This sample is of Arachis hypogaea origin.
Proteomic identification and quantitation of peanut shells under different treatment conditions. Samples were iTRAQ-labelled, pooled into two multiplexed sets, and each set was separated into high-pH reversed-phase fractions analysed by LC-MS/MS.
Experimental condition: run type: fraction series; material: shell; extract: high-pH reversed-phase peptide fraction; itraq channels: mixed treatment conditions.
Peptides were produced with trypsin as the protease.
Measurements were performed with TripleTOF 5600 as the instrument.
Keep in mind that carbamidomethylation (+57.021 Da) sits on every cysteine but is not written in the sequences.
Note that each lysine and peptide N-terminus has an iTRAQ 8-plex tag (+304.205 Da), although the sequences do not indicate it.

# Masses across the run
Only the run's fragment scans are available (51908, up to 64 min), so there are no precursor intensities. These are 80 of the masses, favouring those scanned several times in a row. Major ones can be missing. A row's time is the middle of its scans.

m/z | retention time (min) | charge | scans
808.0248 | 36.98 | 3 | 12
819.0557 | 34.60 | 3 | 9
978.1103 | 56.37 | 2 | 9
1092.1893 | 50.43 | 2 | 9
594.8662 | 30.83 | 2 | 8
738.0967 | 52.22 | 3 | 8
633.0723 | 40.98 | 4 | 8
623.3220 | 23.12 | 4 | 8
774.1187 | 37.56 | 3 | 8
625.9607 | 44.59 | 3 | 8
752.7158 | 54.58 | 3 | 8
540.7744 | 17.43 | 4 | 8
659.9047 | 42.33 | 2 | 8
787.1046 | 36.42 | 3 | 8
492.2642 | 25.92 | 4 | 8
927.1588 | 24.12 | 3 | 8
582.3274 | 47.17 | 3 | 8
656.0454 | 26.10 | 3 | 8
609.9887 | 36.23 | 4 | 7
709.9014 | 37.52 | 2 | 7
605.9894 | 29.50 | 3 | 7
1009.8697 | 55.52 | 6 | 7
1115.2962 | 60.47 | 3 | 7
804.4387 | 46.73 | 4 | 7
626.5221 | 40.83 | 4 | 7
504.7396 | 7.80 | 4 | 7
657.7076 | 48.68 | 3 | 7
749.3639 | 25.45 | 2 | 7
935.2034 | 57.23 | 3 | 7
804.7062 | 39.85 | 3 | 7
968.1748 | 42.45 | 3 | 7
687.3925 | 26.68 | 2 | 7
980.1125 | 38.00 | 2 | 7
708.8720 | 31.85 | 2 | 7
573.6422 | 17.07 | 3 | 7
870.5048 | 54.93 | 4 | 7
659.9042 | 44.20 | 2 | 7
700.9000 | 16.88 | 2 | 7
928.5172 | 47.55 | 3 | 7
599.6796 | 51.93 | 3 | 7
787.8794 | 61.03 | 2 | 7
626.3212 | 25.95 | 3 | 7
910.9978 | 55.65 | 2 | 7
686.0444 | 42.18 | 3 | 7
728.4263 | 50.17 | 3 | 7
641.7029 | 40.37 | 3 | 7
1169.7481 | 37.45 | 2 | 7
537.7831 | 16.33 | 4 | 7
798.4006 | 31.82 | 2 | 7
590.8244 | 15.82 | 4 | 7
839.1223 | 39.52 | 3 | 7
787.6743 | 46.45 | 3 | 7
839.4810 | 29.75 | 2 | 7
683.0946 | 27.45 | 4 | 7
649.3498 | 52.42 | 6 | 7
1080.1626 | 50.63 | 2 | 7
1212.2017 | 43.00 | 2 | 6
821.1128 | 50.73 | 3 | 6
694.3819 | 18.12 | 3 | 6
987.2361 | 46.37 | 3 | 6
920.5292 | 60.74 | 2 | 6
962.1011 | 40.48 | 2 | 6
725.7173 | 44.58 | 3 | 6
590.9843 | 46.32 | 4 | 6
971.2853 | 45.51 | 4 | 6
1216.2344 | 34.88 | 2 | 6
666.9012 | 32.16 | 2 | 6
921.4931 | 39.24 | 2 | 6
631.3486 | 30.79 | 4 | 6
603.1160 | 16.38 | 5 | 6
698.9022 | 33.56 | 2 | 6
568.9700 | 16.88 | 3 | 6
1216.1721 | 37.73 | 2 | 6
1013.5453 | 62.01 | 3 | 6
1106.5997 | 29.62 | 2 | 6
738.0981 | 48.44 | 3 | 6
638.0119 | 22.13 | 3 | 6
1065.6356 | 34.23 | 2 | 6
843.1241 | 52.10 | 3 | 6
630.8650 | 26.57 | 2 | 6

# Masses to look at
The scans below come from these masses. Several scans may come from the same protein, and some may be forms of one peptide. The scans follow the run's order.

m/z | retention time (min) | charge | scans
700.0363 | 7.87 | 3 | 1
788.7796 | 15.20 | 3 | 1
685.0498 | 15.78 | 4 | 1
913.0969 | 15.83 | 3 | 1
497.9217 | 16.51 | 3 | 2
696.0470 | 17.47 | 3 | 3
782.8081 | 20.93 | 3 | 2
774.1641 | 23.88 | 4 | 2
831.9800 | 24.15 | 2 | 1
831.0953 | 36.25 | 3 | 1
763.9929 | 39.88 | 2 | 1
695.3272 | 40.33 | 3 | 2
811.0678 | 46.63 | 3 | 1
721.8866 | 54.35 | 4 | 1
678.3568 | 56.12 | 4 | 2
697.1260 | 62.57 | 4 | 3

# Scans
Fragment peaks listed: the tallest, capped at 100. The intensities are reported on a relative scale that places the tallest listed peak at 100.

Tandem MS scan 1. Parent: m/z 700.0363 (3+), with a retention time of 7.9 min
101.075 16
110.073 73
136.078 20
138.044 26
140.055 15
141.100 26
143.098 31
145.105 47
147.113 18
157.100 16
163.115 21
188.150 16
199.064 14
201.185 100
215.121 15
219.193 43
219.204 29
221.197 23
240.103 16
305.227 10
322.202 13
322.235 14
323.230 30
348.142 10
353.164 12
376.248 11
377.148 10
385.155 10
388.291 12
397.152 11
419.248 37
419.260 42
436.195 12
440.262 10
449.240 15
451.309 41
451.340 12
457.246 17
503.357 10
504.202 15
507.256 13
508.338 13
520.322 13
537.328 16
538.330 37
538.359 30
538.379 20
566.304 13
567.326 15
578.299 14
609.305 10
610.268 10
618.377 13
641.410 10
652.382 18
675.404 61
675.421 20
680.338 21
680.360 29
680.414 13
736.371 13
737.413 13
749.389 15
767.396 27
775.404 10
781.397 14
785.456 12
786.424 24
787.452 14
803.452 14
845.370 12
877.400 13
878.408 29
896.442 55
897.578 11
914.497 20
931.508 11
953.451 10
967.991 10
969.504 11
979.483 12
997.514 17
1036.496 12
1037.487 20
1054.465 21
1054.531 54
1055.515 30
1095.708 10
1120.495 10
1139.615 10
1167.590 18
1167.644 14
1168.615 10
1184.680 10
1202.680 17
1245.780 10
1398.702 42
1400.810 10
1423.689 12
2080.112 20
Best candidate: NFNSETGLQQHSK
Certainty: confident, 99%
Runners-up: nothing close
Fragment annotation:
* 110.073 = imm H
* 675.404 = y_3
* 896.442 = b_5
* 1054.531 = b_7
* 419.260 = b_1
* 538.330 = a_2
* 538.359 = y_2
* 680.360 = b_3
* 767.396 = b_4
* 1037.487 = b_7-NH3
* 914.497 = y_5-NH3
* 1167.590 = b_8
* 652.382 = a_3
* 1202.680 = y_8
* 749.389 = b_4-H2O
* 803.452 = y_4
* 785.456 = y_4-H2O
* 979.483 = b_6-H2O
* 1036.496 = b_7-H2O
* 1423.689 = b_10
* 931.508 = y_5
* 1184.680 = y_8-H2O

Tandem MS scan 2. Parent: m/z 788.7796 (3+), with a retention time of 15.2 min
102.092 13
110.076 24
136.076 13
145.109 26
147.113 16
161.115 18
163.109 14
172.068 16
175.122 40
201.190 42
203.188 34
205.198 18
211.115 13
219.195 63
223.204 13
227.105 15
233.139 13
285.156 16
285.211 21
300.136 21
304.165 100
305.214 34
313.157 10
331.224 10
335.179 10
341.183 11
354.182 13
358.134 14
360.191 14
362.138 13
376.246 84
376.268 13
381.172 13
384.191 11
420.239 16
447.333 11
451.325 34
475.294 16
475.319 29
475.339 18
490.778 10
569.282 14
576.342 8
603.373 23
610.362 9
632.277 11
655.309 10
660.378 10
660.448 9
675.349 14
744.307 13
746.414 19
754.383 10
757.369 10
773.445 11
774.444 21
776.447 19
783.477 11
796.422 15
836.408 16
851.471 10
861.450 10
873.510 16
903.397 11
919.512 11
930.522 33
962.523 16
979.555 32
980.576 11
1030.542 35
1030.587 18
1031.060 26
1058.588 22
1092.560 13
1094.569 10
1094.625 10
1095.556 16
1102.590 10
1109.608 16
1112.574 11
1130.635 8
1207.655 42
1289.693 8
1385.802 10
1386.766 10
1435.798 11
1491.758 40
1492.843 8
Best candidate: AVQGNVGQVLDQKDER
Certainty: confident, 99%
Runners-up: nothing close
Fragment annotation:
* 304.165 = y_2
* 376.246 = b_1
* 1207.655 = y_7
* 175.122 = y_1
* 305.214 = tag ion
* 930.522 = b_7
* 979.555 = y_5
* 475.319 = b_2
* 603.373 = b_3
* 1058.588 = b_8
* 774.444 = b_5
* 746.414 = y_10++
* 873.510 = b_6
* 285.156 = internal VQG
* 962.523 = y_5-NH3
* 1094.569 = y_6
* 1289.693 = y_8-NH3

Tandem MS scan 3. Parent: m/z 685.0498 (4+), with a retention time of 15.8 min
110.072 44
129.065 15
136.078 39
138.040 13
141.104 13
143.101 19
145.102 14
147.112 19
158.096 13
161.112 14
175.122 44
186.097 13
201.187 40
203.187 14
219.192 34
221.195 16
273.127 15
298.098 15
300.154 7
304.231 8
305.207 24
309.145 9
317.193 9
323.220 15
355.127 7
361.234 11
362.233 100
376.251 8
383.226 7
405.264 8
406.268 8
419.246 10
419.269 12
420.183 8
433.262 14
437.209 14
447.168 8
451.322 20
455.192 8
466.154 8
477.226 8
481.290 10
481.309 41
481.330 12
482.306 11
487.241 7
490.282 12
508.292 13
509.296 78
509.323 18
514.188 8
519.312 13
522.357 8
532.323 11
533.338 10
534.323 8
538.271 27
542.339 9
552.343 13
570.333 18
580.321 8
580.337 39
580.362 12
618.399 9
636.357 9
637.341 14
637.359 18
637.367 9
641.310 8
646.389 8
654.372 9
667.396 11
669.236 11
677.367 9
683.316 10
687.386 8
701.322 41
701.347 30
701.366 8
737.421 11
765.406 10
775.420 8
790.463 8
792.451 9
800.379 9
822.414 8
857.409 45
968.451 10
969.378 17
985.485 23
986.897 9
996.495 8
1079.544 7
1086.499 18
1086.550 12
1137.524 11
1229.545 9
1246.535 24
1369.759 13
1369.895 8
Best candidate: GFAGQGQEDCHCTQGVYTFDR
Certainty: confident, 99%
Runners-up: nothing close
Fragment annotation:
* 362.233 = b_1
* 509.296 = b_2
* 857.409 = y_7
* 110.072 = imm H
* 175.122 = y_1
* 701.322 = y_5
* 481.309 = a_2
* 136.078 = imm Y
* 580.337 = b_3
* 538.271 = y_4
* 1246.535 = y_10
* 985.485 = y_8
* 637.359 = b_4
* 129.065 = internal AG
* 298.098 = internal CH
* 437.209 = y_3
* 552.343 = a_3
* 737.421 = a_5
* 765.406 = b_5
* 683.316 = y_5-H2O
* 968.451 = y_8-NH3
* 1229.545 = y_10-NH3
* 800.379 = y_6
* 986.897 = y_16++
* 420.183 = y_3-NH3
* 1079.544 = b_8

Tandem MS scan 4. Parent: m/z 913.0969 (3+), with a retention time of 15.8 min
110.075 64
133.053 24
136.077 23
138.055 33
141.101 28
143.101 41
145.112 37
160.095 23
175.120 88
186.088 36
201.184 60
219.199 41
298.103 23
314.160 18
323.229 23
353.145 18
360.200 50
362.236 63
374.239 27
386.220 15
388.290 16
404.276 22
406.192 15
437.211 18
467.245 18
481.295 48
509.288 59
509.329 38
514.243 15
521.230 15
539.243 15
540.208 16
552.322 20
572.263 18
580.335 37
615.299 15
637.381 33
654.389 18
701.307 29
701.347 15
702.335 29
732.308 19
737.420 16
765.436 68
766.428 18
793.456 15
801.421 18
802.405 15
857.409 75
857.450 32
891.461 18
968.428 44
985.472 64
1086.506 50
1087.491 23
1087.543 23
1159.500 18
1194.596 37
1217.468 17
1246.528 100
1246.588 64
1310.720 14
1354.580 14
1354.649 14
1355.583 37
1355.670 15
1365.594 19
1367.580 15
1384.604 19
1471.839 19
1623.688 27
The same neutral mass as scan 3, at another charge and at about the same time. Recurring here: that scan's b_1, b_3, y_1, y_3, y_5, y_7, y_8 and y_10.
Best candidate: GFAGQGQEDCHCTQGVYTFDR
Certainty: fairly confident, 90%
Runners-up: nothing close
Fragment annotation:
* 1246.528 = y_10
* 175.120 = y_1
* 857.409 = y_7
* 985.472 = y_8
* 362.236 = b_1
* 1086.506 = y_9
* 481.295 = a_2
* 968.428 = y_8-NH3
* 580.335 = b_3
* 701.307 = y_5
* 136.077 = imm Y
* 1365.594 = y_11-H2O
* 437.211 = y_3
* 521.230 = y_4-NH3
* 1354.580 = b_10

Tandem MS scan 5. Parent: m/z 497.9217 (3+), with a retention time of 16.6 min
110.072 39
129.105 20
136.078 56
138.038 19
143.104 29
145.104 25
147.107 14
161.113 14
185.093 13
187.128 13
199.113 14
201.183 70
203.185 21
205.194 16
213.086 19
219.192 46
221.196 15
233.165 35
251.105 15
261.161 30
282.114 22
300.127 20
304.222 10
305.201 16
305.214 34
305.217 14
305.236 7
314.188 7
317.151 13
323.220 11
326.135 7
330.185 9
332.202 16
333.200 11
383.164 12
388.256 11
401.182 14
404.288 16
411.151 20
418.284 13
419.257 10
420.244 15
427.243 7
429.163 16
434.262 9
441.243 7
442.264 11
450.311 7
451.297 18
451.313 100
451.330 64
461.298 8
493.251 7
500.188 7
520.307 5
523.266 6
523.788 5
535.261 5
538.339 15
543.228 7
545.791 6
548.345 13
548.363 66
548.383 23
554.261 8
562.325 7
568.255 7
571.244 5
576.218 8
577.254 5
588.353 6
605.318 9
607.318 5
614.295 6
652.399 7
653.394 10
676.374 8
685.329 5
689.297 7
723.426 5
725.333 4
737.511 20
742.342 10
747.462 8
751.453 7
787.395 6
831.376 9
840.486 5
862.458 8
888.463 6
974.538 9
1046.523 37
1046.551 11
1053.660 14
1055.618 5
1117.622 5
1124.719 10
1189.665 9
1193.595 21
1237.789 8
Best candidate: none found

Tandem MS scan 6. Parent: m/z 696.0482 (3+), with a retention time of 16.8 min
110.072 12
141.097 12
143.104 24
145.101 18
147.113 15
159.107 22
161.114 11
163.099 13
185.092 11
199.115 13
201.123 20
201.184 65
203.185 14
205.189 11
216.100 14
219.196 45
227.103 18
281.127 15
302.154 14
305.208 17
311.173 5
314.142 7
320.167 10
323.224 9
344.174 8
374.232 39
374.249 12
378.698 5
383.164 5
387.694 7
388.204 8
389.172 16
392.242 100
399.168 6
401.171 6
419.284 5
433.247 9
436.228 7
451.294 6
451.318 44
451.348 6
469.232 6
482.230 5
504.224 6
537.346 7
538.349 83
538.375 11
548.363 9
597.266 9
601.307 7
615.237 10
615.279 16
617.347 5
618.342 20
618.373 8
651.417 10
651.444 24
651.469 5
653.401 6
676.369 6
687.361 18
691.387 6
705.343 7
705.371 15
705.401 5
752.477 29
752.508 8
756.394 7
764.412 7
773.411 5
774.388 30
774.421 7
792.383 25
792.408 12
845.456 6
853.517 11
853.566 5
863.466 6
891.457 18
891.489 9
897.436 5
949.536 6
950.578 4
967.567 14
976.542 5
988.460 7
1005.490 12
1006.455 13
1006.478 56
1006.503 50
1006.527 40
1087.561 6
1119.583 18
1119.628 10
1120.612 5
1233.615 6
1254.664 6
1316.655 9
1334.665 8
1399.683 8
Best candidate: SPESSVDINTTLSK
Certainty: confident, 99%
Runners-up: nothing close
Fragment annotation:
* 392.242 = b_1
* 538.349 = y_2
* 1006.503 = b_7
* 451.318 = y_1
* 774.388 = b_5-H2O
* 752.477 = y_4
* 651.444 = y_3
* 618.342 = b_3
* 891.457 = b_6
* 687.361 = b_4-H2O
* 1119.583 = b_8
* 705.371 = b_4
* 967.567 = y_6
* 792.408 = b_5
* 853.517 = y_5
* 1316.655 = b_10-H2O
* 1334.665 = b_10
* 1233.615 = b_9
* 691.387 = y_10++

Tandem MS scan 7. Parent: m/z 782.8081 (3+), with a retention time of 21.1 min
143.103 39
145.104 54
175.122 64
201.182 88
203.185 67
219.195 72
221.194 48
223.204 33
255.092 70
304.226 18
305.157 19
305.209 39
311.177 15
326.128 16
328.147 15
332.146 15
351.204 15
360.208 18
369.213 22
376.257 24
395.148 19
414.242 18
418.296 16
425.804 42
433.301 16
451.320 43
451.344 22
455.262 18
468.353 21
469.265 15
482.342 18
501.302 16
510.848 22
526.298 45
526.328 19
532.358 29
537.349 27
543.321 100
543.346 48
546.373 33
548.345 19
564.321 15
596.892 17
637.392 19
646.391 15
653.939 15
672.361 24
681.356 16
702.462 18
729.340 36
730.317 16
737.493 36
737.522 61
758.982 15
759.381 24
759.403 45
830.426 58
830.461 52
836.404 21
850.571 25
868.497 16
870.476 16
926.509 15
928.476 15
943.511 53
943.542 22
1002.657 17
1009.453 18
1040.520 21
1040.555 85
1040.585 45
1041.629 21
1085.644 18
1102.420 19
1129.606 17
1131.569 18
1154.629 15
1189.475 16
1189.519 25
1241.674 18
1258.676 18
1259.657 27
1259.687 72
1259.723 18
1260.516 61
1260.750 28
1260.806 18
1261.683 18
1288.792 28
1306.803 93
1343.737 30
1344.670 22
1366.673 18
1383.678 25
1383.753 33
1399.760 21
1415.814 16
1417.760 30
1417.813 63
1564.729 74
Best candidate: KLIGATNPLASEPGTIR
Certainty: confident, 99%
Runners-up: nothing close
Fragment annotation:
* 543.321 = y_5
* 175.122 = y_1
* 737.522 = b_1
* 830.426 = y_8
* 943.511 = y_9
* 1040.585 = y_10
* 759.403 = y_7
* 526.298 = y_5-NH3
* 425.804 = b_2++
* 305.209 = tag ion
* 546.373 = b_5++
* 672.361 = y_6
* 369.213 = internal PLAS
* 510.848 = b_4++
* 482.342 = b_3++
* 1366.673 = y_14-NH3
* 596.892 = b_6++
* 758.982 = b_9++
* 1154.629 = y_11
* 926.509 = y_9-NH3

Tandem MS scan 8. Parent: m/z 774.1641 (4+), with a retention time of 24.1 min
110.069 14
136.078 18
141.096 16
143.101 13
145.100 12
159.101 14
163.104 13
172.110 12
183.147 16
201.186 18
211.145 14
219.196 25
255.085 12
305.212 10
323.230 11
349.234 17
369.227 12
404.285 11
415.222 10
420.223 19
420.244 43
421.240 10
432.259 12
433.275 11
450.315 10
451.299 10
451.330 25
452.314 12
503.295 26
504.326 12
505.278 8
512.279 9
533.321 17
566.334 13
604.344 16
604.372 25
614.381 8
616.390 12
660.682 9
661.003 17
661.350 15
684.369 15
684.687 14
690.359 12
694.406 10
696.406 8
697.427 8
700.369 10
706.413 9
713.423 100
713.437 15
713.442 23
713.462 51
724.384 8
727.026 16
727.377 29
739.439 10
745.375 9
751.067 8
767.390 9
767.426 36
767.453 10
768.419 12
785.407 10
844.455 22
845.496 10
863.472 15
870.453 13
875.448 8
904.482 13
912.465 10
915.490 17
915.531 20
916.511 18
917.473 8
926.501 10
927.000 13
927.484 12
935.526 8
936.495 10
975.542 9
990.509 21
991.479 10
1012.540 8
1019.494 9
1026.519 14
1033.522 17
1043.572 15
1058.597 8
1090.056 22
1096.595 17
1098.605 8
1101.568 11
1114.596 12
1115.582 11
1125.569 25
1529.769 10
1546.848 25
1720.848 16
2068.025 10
Best candidate: DIAYHEYTRPTSIQAQAMPIALSGR
Certainty: confident, 99%
Runners-up: nothing close
Fragment annotation:
* 420.244 = b_1
* 767.426 = b_4
* 727.377 = b_9++
* 503.295 = y_5
* 1125.569 = b_17++
* 604.372 = b_3
* 1090.056 = b_16++
* 844.455 = y_8
* 990.509 = b_14++
* 136.078 = imm Y
* 533.321 = b_2
* 1096.595 = y_11-H2O
* 915.490 = y_9
* 1033.522 = b_6
* 1720.848 = b_12-H2O
* 1043.572 = y_10
* 713.437 = y_7
* 110.069 = imm H
* 904.482 = b_5
* 1114.596 = y_11
* 432.259 = y_4
* 415.222 = y_4-NH3
* 305.212 = tag ion
* 660.682 = b_14+++
* 767.390 = b_10-NH3++
* 696.406 = y_7-NH3
* 917.473 = b_13-H2O++

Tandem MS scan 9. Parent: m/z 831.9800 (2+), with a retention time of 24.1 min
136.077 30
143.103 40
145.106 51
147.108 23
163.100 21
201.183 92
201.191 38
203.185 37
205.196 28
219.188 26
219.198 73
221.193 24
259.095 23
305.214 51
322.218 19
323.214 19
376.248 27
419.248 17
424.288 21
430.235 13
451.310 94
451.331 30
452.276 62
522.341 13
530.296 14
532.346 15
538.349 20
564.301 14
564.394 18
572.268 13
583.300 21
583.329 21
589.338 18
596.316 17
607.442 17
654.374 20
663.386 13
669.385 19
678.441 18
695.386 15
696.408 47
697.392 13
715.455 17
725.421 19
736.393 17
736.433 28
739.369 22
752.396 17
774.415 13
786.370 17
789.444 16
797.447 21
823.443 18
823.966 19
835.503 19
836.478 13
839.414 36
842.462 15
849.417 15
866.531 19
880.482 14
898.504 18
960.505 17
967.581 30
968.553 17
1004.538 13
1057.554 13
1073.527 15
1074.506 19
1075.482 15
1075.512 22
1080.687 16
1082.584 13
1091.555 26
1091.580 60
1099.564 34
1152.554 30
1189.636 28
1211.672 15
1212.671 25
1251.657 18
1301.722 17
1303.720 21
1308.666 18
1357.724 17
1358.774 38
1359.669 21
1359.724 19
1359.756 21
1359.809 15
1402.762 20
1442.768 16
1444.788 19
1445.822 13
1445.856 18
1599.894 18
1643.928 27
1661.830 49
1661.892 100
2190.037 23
Best candidate: FMITTSNIK
Certainty: confident, 99%
Runners-up: nothing close
Fragment annotation:
* 451.310 = y_1
* 452.276 = b_1
* 305.214 = tag ion
* 696.408 = b_3
* 1099.564 = b_7
* 967.581 = y_6
* 1212.671 = b_8
* 583.329 = b_2
* 797.447 = b_4
* 424.288 = a_1
* 866.531 = y_5
* 564.394 = y_2
* 678.441 = y_3
* 898.504 = b_5
* 880.482 = b_5-H2O

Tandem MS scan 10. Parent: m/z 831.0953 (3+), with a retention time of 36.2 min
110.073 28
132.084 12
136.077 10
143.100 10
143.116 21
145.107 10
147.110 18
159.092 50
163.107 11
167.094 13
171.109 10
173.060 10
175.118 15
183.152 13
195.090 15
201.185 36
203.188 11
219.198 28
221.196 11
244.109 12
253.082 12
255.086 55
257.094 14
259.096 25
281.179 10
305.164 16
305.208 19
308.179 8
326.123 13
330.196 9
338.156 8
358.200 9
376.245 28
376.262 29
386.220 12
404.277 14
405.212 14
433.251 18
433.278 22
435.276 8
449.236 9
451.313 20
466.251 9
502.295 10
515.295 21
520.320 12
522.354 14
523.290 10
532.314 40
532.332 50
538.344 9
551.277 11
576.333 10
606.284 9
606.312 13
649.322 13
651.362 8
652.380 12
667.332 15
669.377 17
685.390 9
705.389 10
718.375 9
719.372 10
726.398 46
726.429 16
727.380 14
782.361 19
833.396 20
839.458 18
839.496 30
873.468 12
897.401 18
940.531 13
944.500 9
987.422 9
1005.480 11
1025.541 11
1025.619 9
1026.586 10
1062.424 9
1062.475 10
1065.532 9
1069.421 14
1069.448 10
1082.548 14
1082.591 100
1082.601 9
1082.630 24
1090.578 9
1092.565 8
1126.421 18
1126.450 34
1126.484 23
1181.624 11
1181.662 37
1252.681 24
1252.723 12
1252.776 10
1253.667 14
Best candidate: AGSM(+15.99)DN(+0.98)GDGIAVGWLGHPIFR
Certainty: fairly confident, 90%
Runners-up: nothing close
Fragment annotation:
* 1082.591 = y_9
* 159.092 = imm W
* 532.332 = y_4
* 726.398 = y_6
* 1181.662 = y_10
* 1126.450 = b_9
* 839.496 = y_7
* 376.245 = b_1
* 110.073 = imm H
* 1252.681 = y_11
* 433.278 = b_2
* 515.295 = y_4-NH3
* 833.396 = b_6-CH4SO
* 782.361 = b_5
* 897.401 = b_6
* 669.377 = y_5
* 305.164 = y_2-NH3
* 175.118 = y_1
* 667.332 = b_4
* 649.322 = b_4-H2O
* 1069.448 = b_8
* 502.295 = b_3-H2O
* 435.276 = y_3

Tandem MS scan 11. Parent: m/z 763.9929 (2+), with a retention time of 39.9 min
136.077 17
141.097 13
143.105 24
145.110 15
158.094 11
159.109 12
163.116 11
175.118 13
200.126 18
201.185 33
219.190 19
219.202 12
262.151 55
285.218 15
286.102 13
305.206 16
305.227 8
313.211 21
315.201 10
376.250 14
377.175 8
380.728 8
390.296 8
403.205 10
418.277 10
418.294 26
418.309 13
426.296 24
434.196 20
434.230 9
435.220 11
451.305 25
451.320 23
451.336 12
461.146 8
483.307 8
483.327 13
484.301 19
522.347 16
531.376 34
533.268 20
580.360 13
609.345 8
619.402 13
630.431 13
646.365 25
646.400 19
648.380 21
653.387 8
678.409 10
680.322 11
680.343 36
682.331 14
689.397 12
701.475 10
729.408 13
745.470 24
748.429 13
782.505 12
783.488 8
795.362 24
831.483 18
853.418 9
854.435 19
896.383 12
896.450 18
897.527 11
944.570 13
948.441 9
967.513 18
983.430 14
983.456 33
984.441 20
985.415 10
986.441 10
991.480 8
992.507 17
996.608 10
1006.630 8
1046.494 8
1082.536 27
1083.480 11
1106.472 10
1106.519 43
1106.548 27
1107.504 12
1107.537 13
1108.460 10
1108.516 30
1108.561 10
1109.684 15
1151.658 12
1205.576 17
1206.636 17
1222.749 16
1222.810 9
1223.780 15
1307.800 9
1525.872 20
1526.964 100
Best candidate: LIVDFIAK
Certainty: fairly confident, 90%
Runners-up: nothing close
Fragment annotation:
* 1526.964 = precursor
* 531.376 = b_2
* 418.294 = b_1
* 745.470 = b_4
* 451.320 = y_1
* 522.347 = y_2
* 1109.684 = y_7
* 782.505 = y_4
* 897.527 = y_5
* 996.608 = y_6
* 390.296 = a_1

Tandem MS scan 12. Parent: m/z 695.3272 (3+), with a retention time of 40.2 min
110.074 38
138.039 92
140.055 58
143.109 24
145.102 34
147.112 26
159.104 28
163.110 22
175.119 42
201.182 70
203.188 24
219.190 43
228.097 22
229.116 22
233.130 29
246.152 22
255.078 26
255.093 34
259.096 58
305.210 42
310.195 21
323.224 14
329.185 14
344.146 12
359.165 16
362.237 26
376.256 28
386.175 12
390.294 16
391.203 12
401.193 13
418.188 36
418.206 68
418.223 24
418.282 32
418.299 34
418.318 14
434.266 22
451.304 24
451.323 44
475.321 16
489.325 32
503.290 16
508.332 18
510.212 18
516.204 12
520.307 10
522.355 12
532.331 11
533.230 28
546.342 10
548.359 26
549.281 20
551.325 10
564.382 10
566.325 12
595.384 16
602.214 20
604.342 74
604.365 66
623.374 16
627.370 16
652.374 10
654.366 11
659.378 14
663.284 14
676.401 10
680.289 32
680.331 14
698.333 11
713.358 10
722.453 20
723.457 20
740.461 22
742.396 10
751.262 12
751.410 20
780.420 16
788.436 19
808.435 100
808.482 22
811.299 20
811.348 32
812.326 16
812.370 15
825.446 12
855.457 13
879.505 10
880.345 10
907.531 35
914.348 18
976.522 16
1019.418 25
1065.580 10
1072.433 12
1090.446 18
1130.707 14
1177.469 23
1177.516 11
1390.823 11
Best candidate: unknown

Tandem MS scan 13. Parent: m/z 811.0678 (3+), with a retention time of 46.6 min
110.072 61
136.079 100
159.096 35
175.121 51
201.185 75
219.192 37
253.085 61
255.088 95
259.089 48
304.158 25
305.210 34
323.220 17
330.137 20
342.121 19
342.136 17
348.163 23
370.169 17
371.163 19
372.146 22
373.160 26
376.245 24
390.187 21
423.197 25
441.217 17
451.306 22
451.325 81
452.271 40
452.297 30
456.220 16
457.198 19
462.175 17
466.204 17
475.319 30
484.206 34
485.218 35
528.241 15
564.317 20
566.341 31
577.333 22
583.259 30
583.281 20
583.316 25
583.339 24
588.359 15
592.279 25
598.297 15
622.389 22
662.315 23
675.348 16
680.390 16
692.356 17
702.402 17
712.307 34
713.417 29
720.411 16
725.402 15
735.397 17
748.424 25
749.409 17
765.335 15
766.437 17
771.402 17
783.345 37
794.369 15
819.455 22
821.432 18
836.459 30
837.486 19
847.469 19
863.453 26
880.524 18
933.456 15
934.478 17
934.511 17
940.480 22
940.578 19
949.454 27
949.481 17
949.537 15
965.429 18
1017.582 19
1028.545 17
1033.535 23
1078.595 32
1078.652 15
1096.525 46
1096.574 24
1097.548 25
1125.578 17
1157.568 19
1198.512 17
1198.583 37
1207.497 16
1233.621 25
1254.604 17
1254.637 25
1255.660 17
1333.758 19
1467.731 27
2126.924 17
Best candidate: FMLDEEEHFQEQLFER
Certainty: fairly confident, 90%
Runners-up: nothing close
Fragment annotation:
* 110.072 = imm H
* 175.121 = y_1
* 1096.525 = y_8
* 1198.583 = b_7
* 583.316 = b_2
* 304.158 = y_2
* 1233.621 = y_9
* 940.480 = b_5
* 564.317 = y_4
* 949.481 = y_7
* 675.348 = y_5-NH3

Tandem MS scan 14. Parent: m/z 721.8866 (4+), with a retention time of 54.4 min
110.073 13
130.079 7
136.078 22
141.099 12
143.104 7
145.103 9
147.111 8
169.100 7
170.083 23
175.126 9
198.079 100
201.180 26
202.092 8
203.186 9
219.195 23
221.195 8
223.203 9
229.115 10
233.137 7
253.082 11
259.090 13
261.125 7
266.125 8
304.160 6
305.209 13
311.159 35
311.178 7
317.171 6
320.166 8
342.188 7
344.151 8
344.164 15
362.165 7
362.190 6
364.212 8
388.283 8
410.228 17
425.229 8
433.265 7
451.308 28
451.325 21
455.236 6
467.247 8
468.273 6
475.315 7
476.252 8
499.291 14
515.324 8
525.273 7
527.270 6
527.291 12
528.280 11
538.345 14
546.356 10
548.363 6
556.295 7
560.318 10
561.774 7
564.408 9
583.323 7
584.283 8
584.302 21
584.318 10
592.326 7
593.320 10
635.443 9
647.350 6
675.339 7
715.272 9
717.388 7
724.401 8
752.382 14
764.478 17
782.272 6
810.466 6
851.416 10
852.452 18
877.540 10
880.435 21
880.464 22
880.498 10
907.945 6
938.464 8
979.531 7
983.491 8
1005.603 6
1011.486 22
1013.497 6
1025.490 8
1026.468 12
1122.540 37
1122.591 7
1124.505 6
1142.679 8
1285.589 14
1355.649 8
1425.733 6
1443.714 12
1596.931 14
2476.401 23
Best candidate: QLAIESSLADAVSQGMSPADSAK
Certainty: doubtful, 25%
Runners-up: nothing close
Fragment annotation:
* 584.302 = y_9++
* 451.325 = y_1
* 305.209 = tag ion
* 546.356 = b_2
* 724.401 = y_4
* 979.531 = y_7
* 433.265 = b_1
* 717.388 = precursor-H2O++++
* 1013.497 = y_18++

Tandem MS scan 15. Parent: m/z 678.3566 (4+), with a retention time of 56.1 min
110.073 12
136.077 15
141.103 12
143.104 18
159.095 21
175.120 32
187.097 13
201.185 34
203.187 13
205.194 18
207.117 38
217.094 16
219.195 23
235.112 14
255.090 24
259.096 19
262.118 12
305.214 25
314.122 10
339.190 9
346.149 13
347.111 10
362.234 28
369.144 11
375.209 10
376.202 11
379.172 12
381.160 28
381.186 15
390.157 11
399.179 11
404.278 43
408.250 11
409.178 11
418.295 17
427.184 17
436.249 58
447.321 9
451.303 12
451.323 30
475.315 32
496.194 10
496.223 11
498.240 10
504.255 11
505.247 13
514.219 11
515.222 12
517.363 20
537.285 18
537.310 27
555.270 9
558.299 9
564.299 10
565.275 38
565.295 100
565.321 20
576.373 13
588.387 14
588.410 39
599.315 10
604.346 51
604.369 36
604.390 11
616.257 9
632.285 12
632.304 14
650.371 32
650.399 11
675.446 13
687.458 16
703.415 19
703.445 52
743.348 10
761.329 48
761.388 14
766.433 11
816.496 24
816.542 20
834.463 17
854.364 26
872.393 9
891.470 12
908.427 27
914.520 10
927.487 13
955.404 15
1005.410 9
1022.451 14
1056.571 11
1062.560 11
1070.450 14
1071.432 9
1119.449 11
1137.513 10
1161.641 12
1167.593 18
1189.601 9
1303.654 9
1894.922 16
Best candidate: GIEVIMDVVFNHTAEGNEK
Certainty: fairly confident, 90%
Runners-up: nothing close
Fragment annotation:
* 604.369 = b_3
* 475.315 = b_2
* 451.323 = y_1
* 362.234 = b_1
* 1894.922 = y_14
* 632.304 = y_14+++
* 576.373 = a_3
* 1161.641 = b_8
* 110.073 = imm H
* 1062.560 = b_7
* 447.321 = a_2
* 339.190 = y_3-NH3++
* 1303.654 = y_9
* 1189.601 = y_8

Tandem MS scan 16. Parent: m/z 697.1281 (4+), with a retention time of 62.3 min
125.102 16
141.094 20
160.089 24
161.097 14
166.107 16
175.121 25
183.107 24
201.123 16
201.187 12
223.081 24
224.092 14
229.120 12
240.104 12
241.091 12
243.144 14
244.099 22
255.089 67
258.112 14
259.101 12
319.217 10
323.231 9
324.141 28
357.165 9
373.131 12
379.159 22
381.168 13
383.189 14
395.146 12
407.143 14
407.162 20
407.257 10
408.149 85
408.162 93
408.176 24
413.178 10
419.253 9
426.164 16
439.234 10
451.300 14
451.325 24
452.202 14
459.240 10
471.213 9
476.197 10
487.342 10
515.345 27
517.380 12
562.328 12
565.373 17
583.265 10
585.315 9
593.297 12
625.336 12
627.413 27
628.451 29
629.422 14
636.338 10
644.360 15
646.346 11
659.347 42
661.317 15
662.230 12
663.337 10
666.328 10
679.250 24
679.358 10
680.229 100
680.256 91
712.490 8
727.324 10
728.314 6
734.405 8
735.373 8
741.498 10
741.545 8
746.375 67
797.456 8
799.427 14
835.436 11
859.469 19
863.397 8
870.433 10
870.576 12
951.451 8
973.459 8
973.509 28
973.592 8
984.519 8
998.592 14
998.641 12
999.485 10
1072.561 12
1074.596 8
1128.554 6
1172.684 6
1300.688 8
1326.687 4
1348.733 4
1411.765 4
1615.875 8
Best candidate: PLLIEQLMDQEVVNLSGGELQR
Certainty: fairly confident, 90%
Runners-up: nothing close
Fragment annotation:
* 746.375 = y_7
* 659.347 = y_6
* 973.509 = y_9
* 515.345 = b_2
* 175.121 = y_1
* 859.469 = y_8
* 870.576 = b_5
* 1072.561 = y_10
* 1300.688 = y_12

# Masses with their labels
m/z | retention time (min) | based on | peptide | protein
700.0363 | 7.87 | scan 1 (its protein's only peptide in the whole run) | NFNSETGLQQHSK | C2H2-type domain-containing protein (A0A445BWA0) (rests on one peptide)
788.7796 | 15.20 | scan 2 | AVQGNVGQVLDQKDER | ABC transporter E family member (A0A444WV33)
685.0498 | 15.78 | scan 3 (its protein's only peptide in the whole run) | GFAGQGQEDCHCTQGVYTFDR | Lipocalin/cytosolic fatty-acid binding domain-containing protein (A0A445C3N6) (rests on one peptide)
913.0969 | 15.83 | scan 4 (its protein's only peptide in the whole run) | GFAGQGQEDCHCTQGVYTFDR | Lipocalin/cytosolic fatty-acid binding domain-containing protein (A0A445C3N6) (rests on one peptide)
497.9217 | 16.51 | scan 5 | not assigned | -
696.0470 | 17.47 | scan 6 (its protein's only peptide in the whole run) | SPESSVDINTTLSK | Nuclear pore complex protein NUP1 (A0A445C747) (rests on one peptide)
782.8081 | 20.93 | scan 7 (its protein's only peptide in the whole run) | KLIGATNPLASEPGTIR | Nucleoside diphosphate kinase (Q45W80) (rests on one peptide)
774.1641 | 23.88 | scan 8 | DIAYHEYTRPTSIQAQAMPIALSGR | RNA helicase (A0A445EVK0)
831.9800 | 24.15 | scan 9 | FMITTSNIK | RNA helicase (A0A445EVK0)
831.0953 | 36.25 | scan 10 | AGSM(+15.99)DN(+0.98)GDGIAVGWLGHPIFR | psbB
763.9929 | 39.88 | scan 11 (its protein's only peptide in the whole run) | LIVDFIAK | GDSL esterase/lipase (A0A445CS62) (rests on one peptide)
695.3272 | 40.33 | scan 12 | not assigned | -
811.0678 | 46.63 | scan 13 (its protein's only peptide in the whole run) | FMLDEEEHFQEQLFER | Ycf54-like protein (A0A445AM72) (rests on one peptide)
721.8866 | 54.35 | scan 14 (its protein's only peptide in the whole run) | QLAIESSLADAVSQGMSPADSAK (only a guess) | Uncharacterized protein (A0A6B9V8A8), if the peptide is right (rests on one peptide)
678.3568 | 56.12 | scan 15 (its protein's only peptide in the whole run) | GIEVIMDVVFNHTAEGNEK | isoamylase (A0A444ZZS4) (rests on one peptide)
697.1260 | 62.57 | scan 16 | PLLIEQLMDQEVVNLSGGELQR | ABC transporter E family member (A0A444WV33)

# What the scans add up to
- Scans 2 and 16: 2 peptides of ABC transporter E family member (Ahy_Scaffold1g107279, A0A444WV33). These scans cover residues 179-194 and 455-476 of its 606 residues.
- Scans 8 and 9: 2 peptides of RNA helicase (Ahy_A01g004232, A0A445EVK0). These scans cover residues 165-189 and 577-585 of its 596 residues.